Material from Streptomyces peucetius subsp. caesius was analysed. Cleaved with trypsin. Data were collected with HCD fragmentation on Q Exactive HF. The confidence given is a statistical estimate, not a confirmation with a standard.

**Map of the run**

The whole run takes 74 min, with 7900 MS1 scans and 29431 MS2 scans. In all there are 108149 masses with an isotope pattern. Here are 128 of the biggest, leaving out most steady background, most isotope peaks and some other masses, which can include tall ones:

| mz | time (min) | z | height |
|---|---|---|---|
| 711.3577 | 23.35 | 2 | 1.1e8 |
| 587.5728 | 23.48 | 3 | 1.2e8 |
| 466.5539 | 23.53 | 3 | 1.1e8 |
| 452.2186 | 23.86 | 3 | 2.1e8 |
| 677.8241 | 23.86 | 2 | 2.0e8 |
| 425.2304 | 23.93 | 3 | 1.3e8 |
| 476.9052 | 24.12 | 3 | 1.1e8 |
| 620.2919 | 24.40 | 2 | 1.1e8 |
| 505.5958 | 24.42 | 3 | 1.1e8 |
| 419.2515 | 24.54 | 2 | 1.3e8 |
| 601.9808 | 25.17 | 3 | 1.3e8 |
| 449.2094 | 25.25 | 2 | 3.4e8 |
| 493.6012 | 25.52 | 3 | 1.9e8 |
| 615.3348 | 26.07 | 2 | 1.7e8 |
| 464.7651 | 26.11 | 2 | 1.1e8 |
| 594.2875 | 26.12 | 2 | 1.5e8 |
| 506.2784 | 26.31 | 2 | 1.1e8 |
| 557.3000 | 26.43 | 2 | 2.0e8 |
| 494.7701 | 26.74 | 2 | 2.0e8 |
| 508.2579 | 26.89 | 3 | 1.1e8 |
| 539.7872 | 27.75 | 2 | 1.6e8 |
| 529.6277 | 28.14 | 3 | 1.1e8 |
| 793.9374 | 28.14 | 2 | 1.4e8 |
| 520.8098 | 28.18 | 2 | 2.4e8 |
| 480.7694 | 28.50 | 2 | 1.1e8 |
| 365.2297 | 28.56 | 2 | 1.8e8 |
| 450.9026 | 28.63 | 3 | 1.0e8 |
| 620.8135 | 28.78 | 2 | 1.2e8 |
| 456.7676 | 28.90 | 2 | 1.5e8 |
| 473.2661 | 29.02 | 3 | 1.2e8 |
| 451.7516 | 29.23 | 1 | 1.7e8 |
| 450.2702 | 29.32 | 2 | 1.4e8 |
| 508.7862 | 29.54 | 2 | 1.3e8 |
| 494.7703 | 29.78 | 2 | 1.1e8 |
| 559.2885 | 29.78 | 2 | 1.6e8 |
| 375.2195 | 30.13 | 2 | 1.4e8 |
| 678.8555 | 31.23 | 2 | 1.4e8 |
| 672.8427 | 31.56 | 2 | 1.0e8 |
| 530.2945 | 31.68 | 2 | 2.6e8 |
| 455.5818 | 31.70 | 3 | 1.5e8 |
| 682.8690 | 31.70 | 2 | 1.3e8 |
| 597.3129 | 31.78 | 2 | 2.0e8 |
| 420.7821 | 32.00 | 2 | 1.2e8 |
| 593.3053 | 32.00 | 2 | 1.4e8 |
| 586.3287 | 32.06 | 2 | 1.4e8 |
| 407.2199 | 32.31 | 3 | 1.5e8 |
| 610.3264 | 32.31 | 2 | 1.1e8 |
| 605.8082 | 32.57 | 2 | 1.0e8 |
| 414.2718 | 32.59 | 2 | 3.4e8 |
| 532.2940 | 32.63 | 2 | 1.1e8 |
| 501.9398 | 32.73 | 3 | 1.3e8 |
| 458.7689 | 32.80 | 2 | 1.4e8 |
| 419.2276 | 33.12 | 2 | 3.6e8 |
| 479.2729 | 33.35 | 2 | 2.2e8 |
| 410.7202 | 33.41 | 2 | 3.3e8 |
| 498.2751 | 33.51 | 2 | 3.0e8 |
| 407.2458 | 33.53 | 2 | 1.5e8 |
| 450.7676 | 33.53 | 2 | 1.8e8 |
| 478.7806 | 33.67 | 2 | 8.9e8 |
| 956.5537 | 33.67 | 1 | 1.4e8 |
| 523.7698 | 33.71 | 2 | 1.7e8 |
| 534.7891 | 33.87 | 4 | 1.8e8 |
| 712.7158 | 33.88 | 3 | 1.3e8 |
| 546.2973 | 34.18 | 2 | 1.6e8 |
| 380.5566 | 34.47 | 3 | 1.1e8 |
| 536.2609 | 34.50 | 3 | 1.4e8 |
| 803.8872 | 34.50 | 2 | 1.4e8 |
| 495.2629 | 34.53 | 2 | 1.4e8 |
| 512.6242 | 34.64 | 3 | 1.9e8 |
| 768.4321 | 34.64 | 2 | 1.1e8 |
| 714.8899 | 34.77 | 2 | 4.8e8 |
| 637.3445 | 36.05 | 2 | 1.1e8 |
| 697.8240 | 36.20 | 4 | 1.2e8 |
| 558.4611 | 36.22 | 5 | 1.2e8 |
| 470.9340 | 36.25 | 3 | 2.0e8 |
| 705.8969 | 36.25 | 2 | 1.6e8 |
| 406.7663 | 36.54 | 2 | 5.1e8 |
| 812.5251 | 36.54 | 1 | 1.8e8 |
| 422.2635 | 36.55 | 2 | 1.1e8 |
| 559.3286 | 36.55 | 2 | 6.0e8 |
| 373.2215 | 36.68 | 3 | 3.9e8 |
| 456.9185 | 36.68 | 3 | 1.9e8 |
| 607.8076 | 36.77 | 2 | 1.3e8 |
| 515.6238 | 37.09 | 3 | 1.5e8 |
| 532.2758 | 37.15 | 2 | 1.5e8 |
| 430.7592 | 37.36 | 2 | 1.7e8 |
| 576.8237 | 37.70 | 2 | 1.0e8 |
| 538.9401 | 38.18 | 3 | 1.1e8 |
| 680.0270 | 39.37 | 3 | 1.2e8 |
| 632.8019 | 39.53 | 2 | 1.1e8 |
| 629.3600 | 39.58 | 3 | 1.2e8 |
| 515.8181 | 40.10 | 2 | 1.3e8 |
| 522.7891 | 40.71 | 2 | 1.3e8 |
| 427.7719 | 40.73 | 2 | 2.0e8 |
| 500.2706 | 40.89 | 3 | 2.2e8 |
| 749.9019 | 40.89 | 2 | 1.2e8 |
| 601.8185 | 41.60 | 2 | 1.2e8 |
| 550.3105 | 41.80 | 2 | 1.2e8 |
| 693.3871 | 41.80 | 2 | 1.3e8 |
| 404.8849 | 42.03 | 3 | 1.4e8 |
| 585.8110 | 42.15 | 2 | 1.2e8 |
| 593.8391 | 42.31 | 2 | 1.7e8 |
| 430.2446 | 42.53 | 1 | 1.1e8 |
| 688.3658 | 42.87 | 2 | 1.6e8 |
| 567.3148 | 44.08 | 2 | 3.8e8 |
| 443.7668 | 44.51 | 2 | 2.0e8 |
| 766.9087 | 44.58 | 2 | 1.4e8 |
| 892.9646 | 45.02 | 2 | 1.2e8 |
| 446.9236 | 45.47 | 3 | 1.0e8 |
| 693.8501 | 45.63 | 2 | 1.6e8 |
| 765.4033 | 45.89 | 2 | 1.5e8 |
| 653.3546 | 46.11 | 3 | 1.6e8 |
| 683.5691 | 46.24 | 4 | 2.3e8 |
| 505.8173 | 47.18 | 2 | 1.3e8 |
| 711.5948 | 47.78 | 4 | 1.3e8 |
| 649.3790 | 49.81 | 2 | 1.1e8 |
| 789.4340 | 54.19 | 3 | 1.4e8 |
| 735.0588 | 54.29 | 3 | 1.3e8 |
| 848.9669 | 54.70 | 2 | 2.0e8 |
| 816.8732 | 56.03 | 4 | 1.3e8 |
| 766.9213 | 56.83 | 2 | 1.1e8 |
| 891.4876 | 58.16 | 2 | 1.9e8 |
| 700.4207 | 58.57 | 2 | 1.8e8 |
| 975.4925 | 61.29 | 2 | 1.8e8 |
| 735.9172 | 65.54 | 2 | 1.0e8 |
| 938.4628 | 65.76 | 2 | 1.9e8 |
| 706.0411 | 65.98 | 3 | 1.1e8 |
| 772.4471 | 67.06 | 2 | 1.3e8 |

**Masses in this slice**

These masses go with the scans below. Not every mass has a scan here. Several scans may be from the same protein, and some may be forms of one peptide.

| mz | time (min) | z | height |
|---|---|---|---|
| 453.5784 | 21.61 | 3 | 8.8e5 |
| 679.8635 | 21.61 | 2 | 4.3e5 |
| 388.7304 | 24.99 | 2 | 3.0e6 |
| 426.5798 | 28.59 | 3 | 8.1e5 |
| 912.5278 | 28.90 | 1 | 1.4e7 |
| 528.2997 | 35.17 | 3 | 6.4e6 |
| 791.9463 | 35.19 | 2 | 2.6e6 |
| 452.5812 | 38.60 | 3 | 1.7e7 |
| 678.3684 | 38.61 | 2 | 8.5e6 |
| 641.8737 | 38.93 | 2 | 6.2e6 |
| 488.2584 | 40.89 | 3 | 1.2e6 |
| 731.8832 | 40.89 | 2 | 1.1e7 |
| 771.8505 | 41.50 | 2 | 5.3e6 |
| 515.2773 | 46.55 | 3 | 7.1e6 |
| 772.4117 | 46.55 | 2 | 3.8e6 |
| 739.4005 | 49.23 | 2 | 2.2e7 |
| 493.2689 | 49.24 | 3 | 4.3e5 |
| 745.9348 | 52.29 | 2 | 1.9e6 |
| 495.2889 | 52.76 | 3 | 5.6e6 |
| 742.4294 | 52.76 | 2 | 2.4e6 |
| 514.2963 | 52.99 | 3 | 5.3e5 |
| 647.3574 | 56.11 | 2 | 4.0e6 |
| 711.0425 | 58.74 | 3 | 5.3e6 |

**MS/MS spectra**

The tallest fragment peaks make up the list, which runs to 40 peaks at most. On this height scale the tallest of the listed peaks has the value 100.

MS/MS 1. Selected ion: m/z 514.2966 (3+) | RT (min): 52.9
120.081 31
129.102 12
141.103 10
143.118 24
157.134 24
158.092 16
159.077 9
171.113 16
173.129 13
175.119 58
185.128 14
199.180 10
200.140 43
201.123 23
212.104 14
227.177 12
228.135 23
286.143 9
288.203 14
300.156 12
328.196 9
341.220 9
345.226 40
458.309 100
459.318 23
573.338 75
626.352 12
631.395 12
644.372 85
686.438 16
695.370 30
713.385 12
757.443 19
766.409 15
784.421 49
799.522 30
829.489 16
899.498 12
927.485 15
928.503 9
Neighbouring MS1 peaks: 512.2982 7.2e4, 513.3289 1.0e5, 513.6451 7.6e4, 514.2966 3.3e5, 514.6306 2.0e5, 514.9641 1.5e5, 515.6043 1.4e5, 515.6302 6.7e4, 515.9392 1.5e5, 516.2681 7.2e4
Annotation: 143.118 -> int(LG-CO); 157.134 -> int(AL-CO); 158.092 -> y1-NH3; 159.077 -> int(SA); 171.113 -> int(LG); 173.129 -> int(LS-CO); 175.119 -> y1; 185.128 -> int(AL); 201.123 -> int(LS); 286.143 -> int(DLG); 288.203 -> y2; 300.156 -> int(LAD); 328.196 -> y3-NH3; 345.226 -> y3; 458.309 -> y4; 573.338 -> y5; 626.352 -> b5; 644.372 -> y6; 695.370 -> b6-H2O; 713.385 -> b6; 766.409 -> b7-H2O; 784.421 -> b7
Ranked matches: {"[+57.0215]-KPETLSALADLGIR": "25%", "KPE[+57.0215]TLSALADLGIR": "20%", "K[+57.0215]PETLSALADLGIR": "5%"}
The peaks do not settle the modification site.

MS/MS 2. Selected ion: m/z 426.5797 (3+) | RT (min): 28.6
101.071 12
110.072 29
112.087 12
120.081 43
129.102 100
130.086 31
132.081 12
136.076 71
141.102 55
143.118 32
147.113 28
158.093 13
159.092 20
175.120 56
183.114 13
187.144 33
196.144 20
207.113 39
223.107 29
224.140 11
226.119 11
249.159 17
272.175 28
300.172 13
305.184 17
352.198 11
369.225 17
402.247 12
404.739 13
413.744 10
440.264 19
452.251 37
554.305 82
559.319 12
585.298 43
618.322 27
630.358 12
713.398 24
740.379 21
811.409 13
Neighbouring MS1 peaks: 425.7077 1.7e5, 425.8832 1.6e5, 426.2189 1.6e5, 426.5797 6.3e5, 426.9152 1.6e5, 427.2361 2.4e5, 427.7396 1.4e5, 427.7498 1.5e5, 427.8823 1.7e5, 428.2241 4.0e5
Annotation: 112.087 -> Imm-R-NH3; 120.081 -> Imm-F; 129.102 -> y1-H2O; 130.086 -> y1-NH3; 147.113 -> y1; 305.184 -> y3; 404.739 -> y7++; 413.744 -> b7++; 452.251 -> y4; 585.298 -> b5; 713.398 -> b6
Ranked matches: {"LREADKIFGTK": "99%"}
Source protein: Alanine dehydrogenase (ald, A0ABY6IHQ3)

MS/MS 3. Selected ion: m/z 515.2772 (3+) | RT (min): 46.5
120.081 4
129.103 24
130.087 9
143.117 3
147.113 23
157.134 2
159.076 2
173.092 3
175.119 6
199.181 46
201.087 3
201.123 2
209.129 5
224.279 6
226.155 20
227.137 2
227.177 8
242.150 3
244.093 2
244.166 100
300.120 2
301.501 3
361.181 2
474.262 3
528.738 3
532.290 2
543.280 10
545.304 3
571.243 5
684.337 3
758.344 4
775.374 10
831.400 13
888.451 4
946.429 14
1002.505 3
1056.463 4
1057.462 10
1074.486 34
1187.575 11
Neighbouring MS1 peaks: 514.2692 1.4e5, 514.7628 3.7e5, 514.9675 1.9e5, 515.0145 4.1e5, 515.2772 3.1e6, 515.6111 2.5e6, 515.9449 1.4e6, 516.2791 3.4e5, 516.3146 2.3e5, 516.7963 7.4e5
Annotation: 120.081 -> Imm-F; 129.103 -> y1-H2O; 130.087 -> y1-NH3; 147.113 -> y1; 199.181 -> a2; 226.155 -> y2-H2O; 227.137 -> y2-NH3; 227.177 -> b2; 242.150 -> int(LQ); 244.093 -> int(QD); 244.166 -> y2; 300.120 -> int(DPS); 532.290 -> int(DFLR); 543.280 -> y5
Ranked matches: {"LLQDFLRDPSDPK": "90%"}
Source protein: ABC transporter substrate-binding protein (OGH68_29310, A0ABY6IDS2)

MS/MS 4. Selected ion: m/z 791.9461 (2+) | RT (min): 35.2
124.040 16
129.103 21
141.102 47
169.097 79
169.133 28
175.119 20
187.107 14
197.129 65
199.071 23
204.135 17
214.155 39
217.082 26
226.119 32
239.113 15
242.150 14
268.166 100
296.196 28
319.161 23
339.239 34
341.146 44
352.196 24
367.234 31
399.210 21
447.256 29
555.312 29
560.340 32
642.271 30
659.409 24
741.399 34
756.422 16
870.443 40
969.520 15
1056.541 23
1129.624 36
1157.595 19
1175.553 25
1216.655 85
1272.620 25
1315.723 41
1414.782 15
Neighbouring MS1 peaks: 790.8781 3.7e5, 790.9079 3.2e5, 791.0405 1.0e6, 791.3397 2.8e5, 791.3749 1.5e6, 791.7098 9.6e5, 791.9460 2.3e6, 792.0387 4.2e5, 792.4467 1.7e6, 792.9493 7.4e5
Annotation: 129.103 -> y1-H2O; 141.102 -> a2; 169.097 -> b2; 169.133 -> int(PV-CO); 187.107 -> y2-NH3; 197.129 -> int(PV); 204.135 -> y2; 242.150 -> int(AAV); 268.166 -> b3; 296.196 -> int(PVV); 319.161 -> y3; 339.239 -> a4; 367.234 -> b4; 447.256 -> y4; 560.340 -> y5; 659.409 -> y6; 756.422 -> y16++; 1129.624 -> y12; 1216.655 -> y13; 1315.723 -> y14; 1414.782 -> y15
Ranked matches: {"APVVSGGDAAVVLKDGK": "99%"}
Source protein: ABC transporter substrate-binding protein (OGH68_29310, A0ABY6IDS2)

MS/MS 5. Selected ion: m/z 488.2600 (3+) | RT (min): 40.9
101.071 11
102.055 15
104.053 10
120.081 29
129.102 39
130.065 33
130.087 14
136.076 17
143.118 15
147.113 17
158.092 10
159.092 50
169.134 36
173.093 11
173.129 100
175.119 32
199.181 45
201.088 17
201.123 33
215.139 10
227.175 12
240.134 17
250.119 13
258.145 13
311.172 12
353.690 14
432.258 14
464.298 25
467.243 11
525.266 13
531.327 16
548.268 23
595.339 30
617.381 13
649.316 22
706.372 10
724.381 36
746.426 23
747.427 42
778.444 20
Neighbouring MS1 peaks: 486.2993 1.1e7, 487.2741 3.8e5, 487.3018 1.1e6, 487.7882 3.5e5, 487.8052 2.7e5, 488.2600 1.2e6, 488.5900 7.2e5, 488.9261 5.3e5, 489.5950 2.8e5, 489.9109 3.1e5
Annotation: 101.071 -> Imm-Q; 102.055 -> Imm-E; 129.102 -> y1-H2O; 130.087 -> y1-NH3; 147.113 -> y1; 159.092 -> Imm-W; 173.129 -> a2; 201.123 -> b2; 258.145 -> y2-NH3; 548.268 -> y5; 649.316 -> y6
Ranked matches: {"TVTVAGVWTGSEQK": "90%"}
Source protein: ABC transporter substrate-binding protein (OGH68_29310, A0ABY6IDS2)

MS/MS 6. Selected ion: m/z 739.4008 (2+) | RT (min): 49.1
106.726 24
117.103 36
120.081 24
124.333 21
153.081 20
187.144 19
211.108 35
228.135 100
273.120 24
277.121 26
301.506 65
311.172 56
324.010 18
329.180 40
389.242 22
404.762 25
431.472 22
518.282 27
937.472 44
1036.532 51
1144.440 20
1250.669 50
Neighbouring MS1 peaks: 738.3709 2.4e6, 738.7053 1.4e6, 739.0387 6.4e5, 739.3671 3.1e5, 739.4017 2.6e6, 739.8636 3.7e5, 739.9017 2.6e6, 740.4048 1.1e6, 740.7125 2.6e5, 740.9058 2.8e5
Annotation: 120.081 -> Imm-F; 211.108 -> b2-NH3; 228.135 -> b2; 273.120 -> int(SNA); 277.121 -> int(FE); 311.172 -> b3-H2O; 329.180 -> b3; 389.242 -> y3; 518.282 -> y4; 937.472 -> y8; 1036.532 -> y9; 1250.669 -> y11
Ranked matches: {"VQTIVSNAFELEK": "99%"}
Source protein: Alanine dehydrogenase (ald, A0ABY6IHQ3)

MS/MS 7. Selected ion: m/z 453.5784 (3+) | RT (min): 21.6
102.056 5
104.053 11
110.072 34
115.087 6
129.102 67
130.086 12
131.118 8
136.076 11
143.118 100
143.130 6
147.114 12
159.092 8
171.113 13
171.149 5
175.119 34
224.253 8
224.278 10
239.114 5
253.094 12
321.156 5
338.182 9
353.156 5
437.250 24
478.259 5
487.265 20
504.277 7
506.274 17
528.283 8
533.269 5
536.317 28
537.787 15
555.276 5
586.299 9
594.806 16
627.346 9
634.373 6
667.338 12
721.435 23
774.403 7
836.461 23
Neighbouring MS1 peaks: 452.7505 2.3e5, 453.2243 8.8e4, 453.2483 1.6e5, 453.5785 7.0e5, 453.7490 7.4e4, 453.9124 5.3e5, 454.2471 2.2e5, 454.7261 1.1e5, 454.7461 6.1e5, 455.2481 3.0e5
Annotation: 110.072 -> Imm-H; 136.076 -> Imm-Y; 143.118 -> a2; 171.113 -> b2; 175.119 -> y1; 239.114 -> int(TH); 253.094 -> int(HD); 321.156 -> y2-NH3; 338.182 -> y2; 353.156 -> int(NTH); 437.250 -> y3; 478.259 -> y8-H2O++; 487.265 -> y8++; 536.317 -> y4; 537.787 -> y9++; 586.299 -> y10-NH3++; 594.806 -> y10++; 721.435 -> y6; 836.461 -> y7
Ranked matches: {"GLNTHDGKVVYR": "99%"}
Source protein: Alanine dehydrogenase (ald, A0ABY6IHQ3)

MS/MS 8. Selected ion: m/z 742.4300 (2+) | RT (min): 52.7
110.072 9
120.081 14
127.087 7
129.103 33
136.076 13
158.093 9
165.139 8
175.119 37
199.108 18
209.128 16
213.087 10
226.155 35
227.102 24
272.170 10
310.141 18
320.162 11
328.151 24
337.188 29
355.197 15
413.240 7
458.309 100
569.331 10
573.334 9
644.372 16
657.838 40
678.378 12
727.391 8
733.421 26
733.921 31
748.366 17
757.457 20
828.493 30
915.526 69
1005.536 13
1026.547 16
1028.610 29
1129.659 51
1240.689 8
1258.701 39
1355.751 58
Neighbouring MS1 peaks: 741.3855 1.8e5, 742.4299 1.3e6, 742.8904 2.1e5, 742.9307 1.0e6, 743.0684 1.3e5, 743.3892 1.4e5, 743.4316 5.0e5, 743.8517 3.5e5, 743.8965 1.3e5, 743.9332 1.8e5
Annotation: 158.093 -> y1-NH3; 175.119 -> y1; 199.108 -> int(PE-CO); 209.128 -> b2-NH3; 226.155 -> b2; 227.102 -> int(PE); 310.141 -> int(PET-H2O); 328.151 -> int(PET); 337.188 -> b3-H2O; 355.197 -> b3; 413.240 -> int(LADL); 458.309 -> y4; 569.331 -> b5; 573.334 -> y5; 644.372 -> y6; 678.378 -> y13++; 727.391 -> b7; 733.421 -> prec-H2O++; 733.921 -> prec-NH3++; 757.457 -> y7; 828.493 -> y8; 915.526 -> y9; 1026.547 -> b10; 1028.610 -> y10; 1129.659 -> y11; 1240.689 -> y12-H2O; 1258.701 -> y12; 1355.751 -> y13
Ranked matches: {"KPETLSALADLGIR": "99%"}

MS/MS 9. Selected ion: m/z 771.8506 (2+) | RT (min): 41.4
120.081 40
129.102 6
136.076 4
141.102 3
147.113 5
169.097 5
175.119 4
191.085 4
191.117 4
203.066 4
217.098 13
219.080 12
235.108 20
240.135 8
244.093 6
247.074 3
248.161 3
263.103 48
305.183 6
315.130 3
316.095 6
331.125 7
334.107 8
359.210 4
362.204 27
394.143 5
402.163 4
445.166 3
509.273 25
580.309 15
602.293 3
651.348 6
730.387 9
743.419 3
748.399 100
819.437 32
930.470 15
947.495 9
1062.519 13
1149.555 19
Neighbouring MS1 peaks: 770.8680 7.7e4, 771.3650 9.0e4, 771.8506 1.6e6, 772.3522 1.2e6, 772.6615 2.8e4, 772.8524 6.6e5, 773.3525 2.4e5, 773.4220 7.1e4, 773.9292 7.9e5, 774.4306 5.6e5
Annotation: 120.081 -> Imm-F; 129.102 -> y1-H2O; 141.102 -> int(AP-CO); 147.113 -> y1; 169.097 -> int(AP); 191.085 -> int(MS-CO); 203.066 -> int(SD); 219.080 -> int(MS); 235.108 -> a2; 240.135 -> int(APA); 244.093 -> int(DQ); 247.074 -> int(DM); 248.161 -> y2; 263.103 -> b2; 305.183 -> y3; 315.130 -> int(DQA); 316.095 -> int(DMS-H2O); 331.125 -> int(SDQ); 334.107 -> int(DMS); 362.204 -> y4; 394.143 -> b3; 402.163 -> int(SDQA); 509.273 -> y5; 580.309 -> y6; 651.348 -> y7; 730.387 -> y8-H2O; 748.399 -> y8; 819.437 -> y9; 930.470 -> y10-NH3; 947.495 -> y10; 1062.519 -> y11; 1149.555 -> y12
Ranked matches: {"FDMSDQAPAAFGGTK": "99%"}
Source protein: ABC transporter substrate-binding protein (OGH68_29310, A0ABY6IDS2)

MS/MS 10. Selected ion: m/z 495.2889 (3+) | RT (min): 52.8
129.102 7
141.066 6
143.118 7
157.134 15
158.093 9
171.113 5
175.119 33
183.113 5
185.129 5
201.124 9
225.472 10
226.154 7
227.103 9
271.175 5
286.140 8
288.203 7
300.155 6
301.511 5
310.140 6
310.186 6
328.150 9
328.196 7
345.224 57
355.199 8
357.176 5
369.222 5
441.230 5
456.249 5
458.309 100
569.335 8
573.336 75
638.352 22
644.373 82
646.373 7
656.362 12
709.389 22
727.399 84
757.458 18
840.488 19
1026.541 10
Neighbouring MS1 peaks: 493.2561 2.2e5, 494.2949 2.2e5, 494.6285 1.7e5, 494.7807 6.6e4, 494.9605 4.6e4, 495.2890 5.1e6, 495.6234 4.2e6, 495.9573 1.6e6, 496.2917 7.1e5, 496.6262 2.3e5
The same neutral mass as scan 8, at another charge and at about the same time. The peaks in common include that scan's b5, b7, b10, y1, y4, y5, y6 and y7.
Annotation: 143.118 -> int(LG-CO); 157.134 -> int(AL-CO); 158.093 -> y1-NH3; 171.113 -> int(LG); 175.119 -> y1; 183.113 -> int(LS-H2O); 185.129 -> int(AL); 201.124 -> int(LS); 226.154 -> b2; 227.103 -> int(PE); 271.175 -> y2-NH3; 286.140 -> int(DLG); 288.203 -> y2; 300.155 -> int(LAD); 310.140 -> int(PET-H2O); 328.150 -> int(PET); 328.196 -> y3-NH3; 345.224 -> y3; 355.199 -> b3; 357.176 -> int(ADLG); 456.249 -> b4; 458.309 -> y4; 569.335 -> b5; 573.336 -> y5; 638.352 -> b6-H2O; 644.373 -> y6; 646.373 -> b13-H2O++; 656.362 -> b6; 709.389 -> b7-H2O; 727.399 -> b7; 757.458 -> y7; 840.488 -> b8; 1026.541 -> b10
Ranked matches: {"KPETLSALADLGIR": "99%"}

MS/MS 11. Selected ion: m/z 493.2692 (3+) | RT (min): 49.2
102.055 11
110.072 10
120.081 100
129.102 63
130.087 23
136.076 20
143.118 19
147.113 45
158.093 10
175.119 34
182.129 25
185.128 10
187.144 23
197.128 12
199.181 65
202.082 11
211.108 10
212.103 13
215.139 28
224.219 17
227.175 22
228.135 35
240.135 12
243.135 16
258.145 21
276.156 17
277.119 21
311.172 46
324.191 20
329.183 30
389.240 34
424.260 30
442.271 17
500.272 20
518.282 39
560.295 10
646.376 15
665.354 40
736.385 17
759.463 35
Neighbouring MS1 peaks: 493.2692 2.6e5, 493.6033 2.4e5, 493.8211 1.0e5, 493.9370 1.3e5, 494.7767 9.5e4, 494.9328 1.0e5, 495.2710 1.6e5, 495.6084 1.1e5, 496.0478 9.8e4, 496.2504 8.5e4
Same neutral mass as scan 6, at another charge and at about the same time. Shared peaks include that scan's b2, b3, y3 and y4.
Annotation: 102.055 -> Imm-E; 120.081 -> Imm-F; 129.102 -> y1-H2O; 130.087 -> y1-NH3; 147.113 -> y1; 187.144 -> int(TI-CO); 197.128 -> int(TI-H2O); 202.082 -> int(SN); 211.108 -> b2-NH3; 215.139 -> int(TI); 228.135 -> b2; 243.135 -> int(EL); 258.145 -> y2-H2O; 276.156 -> y2; 277.119 -> int(FE); 311.172 -> b3-H2O; 329.183 -> b3; 389.240 -> y3; 424.260 -> b4-H2O; 442.271 -> b4; 500.272 -> y4-H2O; 518.282 -> y4; 665.354 -> y5; 736.385 -> y6
Ranked matches: {"VQTIVSNAFELEK": "99%"}
Source protein: Alanine dehydrogenase (ald, A0ABY6IHQ3)

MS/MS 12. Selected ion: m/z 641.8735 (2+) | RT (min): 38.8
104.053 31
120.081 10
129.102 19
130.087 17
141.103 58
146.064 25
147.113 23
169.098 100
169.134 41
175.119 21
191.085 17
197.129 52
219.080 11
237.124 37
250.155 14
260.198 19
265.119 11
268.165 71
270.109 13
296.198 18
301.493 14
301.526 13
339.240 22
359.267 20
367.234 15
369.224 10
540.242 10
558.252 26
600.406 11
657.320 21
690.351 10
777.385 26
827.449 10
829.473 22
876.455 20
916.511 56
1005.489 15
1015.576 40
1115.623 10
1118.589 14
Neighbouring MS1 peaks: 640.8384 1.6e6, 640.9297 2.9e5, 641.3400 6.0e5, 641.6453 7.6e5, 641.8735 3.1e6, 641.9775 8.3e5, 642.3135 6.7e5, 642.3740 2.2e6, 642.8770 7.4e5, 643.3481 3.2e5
Compared with scan 4, the neutral mass is about 300.15 Da lighter. The peaks in common include scan 4's b2, b3 and b4. Moved by the same mass: that scan's y4 to 147.113 (y1 here), y5 to 260.198 (y2 here), y6 to 359.267 (y3 here), y12 to 829.473 (y9 here), y13 to 916.511 (y10 here).
Annotation: 129.102 -> y1-H2O; 130.087 -> y1-NH3; 141.103 -> a2; 147.113 -> y1; 169.098 -> b2; 169.134 -> int(PV-CO); 197.129 -> int(PV); 250.155 -> b3-H2O; 260.198 -> y2; 268.165 -> b3; 296.198 -> int(PVV); 339.240 -> a4; 359.267 -> y3; 367.234 -> b4; 600.406 -> y6; 829.473 -> y9; 916.511 -> y10; 1015.576 -> y11
Ranked matches: {"APVVSGGDAAVVLK": "99%"}
Source protein: ABC transporter substrate-binding protein (OGH68_29310, A0ABY6IDS2)

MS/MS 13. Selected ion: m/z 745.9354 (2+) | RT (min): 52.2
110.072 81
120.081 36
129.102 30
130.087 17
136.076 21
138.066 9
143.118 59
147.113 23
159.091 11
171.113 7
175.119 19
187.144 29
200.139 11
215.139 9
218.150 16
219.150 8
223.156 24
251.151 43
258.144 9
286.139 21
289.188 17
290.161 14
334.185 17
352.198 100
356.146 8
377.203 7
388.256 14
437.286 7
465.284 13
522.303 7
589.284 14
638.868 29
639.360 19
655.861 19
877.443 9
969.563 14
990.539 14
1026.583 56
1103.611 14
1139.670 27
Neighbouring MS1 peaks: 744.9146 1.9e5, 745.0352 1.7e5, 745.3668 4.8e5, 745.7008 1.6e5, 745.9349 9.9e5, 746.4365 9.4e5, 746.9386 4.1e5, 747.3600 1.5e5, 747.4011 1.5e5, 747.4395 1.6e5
Annotation: 110.072 -> Imm-H; 129.102 -> y1-H2O; 130.087 -> y1-NH3; 143.118 -> int(LG-CO); 147.113 -> y1; 171.113 -> int(LG); 187.144 -> a2; 200.139 -> y2-H2O; 215.139 -> b2; 218.150 -> y2; 223.156 -> int(LH-CO); 251.151 -> int(LH); 289.188 -> y3; 334.185 -> b3-H2O; 352.198 -> b3; 356.146 -> int(PEE); 388.256 -> y4; 437.286 -> a4; 465.284 -> b4; 522.303 -> b5; 638.868 -> y12++; 877.443 -> b8; 969.563 -> y9; 1026.583 -> y10; 1103.611 -> b10; 1139.670 -> y11
Ranked matches: {"TLHLGPEELLVAAK": "99%"}
Source protein: Cation diffusion facilitator family transporter (OGH68_13760, A0ABY6I619)

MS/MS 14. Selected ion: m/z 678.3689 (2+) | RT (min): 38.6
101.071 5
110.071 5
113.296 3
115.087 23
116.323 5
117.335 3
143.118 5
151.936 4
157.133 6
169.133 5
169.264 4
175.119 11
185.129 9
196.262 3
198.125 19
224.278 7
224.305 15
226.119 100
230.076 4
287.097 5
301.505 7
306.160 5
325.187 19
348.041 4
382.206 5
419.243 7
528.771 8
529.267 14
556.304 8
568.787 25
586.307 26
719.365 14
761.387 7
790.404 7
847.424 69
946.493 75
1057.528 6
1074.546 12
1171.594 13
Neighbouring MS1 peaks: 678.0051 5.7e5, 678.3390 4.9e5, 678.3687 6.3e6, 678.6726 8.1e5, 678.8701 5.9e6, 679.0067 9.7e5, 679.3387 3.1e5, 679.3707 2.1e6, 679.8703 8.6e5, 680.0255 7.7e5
Annotation: 101.071 -> Imm-Q; 110.071 -> Imm-H; 157.133 -> a2; 175.119 -> y1; 185.129 -> b2; 198.125 -> int(PQ-CO); 226.119 -> int(PQ); 306.160 -> y2; 325.187 -> int(PQV); 382.206 -> int(PQVG); 419.243 -> y3; 529.267 -> y9-NH3++; 556.304 -> y4; 586.307 -> y10++; 719.365 -> y5; 790.404 -> y6; 847.424 -> y7; 946.493 -> y8; 1057.528 -> y9-NH3; 1074.546 -> y9; 1171.594 -> y10
Ranked matches: {"LAPQVGAYHLMR": "99%"}
Source protein: Alanine dehydrogenase (ald, A0ABY6IHQ3)

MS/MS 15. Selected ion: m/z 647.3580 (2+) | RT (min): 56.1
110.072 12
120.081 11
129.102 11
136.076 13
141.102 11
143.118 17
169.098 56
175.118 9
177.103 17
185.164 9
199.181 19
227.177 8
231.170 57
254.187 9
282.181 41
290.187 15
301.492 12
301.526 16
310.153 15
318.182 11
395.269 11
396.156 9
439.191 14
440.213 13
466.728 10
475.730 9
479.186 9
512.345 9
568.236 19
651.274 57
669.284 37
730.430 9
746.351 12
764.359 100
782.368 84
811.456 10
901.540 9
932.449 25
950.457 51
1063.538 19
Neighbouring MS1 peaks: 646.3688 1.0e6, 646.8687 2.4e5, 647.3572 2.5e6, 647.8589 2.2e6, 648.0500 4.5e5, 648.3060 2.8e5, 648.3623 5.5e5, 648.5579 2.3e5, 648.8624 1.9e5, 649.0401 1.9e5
Annotation: -
Ranked matches: no confident match

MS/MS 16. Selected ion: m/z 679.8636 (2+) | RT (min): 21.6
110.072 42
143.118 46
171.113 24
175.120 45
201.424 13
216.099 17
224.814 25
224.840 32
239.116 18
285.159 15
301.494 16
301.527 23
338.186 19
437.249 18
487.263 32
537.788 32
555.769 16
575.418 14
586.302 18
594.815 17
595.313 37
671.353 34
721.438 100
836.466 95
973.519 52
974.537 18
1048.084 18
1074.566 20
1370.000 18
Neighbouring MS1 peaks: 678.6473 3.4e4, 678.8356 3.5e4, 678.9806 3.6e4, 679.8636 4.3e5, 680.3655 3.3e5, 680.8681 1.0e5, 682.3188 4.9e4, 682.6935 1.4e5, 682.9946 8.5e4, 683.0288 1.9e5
The same neutral mass as scan 7, in a different charge state and at about the same time. The peaks in common include scan 7's y1, y2, y3, y6, y7, y8++, y9++ and y10++.
Annotation: 110.072 -> Imm-H; 143.118 -> a2; 171.113 -> b2; 175.120 -> y1; 216.099 -> int(NT); 239.116 -> int(TH); 285.159 -> b3; 338.186 -> y2; 437.249 -> y3; 487.263 -> y8++; 537.788 -> y9++; 586.302 -> y10-NH3++; 594.815 -> y10++; 671.353 -> prec-NH3++; 721.438 -> y6; 836.466 -> y7; 973.519 -> y8; 1074.566 -> y9
Ranked matches: {"GLNTHDGKVVYR": "99%"}
Source protein: Alanine dehydrogenase (ald, A0ABY6IHQ3)

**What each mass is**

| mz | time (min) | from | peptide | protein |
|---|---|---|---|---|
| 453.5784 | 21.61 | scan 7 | GLNTHDGKVVYR | ald |
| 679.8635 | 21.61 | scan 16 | GLNTHDGKVVYR | ald |
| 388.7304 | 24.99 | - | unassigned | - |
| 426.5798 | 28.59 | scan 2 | LREADKIFGTK | ald |
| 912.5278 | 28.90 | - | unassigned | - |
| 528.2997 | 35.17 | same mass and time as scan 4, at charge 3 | APVVSGGDAAVVLKDGK | ABC transporter substrate-binding protein (A0ABY6IDS2) |
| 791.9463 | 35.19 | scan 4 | APVVSGGDAAVVLKDGK | ABC transporter substrate-binding protein (A0ABY6IDS2) |
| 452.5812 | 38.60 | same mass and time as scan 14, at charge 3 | LAPQVGAYHLMR | ald |
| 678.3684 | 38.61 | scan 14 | LAPQVGAYHLMR | ald |
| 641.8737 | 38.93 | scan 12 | APVVSGGDAAVVLK | ABC transporter substrate-binding protein (A0ABY6IDS2) |
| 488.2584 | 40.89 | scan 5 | TVTVAGVWTGSEQK | ABC transporter substrate-binding protein (A0ABY6IDS2) |
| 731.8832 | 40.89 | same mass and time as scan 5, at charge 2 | TVTVAGVWTGSEQK | ABC transporter substrate-binding protein (A0ABY6IDS2) |
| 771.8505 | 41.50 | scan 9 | FDMSDQAPAAFGGTK | ABC transporter substrate-binding protein (A0ABY6IDS2) |
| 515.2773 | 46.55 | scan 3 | LLQDFLRDPSDPK | ABC transporter substrate-binding protein (A0ABY6IDS2) |
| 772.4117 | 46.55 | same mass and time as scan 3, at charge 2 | LLQDFLRDPSDPK | ABC transporter substrate-binding protein (A0ABY6IDS2) |
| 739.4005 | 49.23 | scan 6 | VQTIVSNAFELEK | ald |
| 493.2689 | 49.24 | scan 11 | VQTIVSNAFELEK | ald |
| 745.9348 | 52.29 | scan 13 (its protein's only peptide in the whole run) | TLHLGPEELLVAAK | Cation diffusion facilitator family transporter (A0ABY6I619) (rests on one peptide) |
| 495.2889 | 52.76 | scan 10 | KPETLSALADLGIR | - |
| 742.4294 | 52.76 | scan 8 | KPETLSALADLGIR | - |
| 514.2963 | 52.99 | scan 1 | [+57.0215]-KPETLSALADLGIR (only a guess) | - |
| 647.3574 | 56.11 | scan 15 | unassigned | - |
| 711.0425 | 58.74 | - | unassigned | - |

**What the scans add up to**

- Scans 2, 6, 7, 11, 14 and 16: 4 peptides of Alanine dehydrogenase (ald, A0ABY6IHQ3). These scans cover residues 139-150, 203-226 and 341-352 of its 370 residues.
- Scans 3, 4, 5, 9 and 12: 5 peptides of ABC transporter substrate-binding protein (OGH68_29310, A0ABY6IDS2). These scans cover residues 45-58, 319-335, 395-409 and 416-428 of its 444 residues.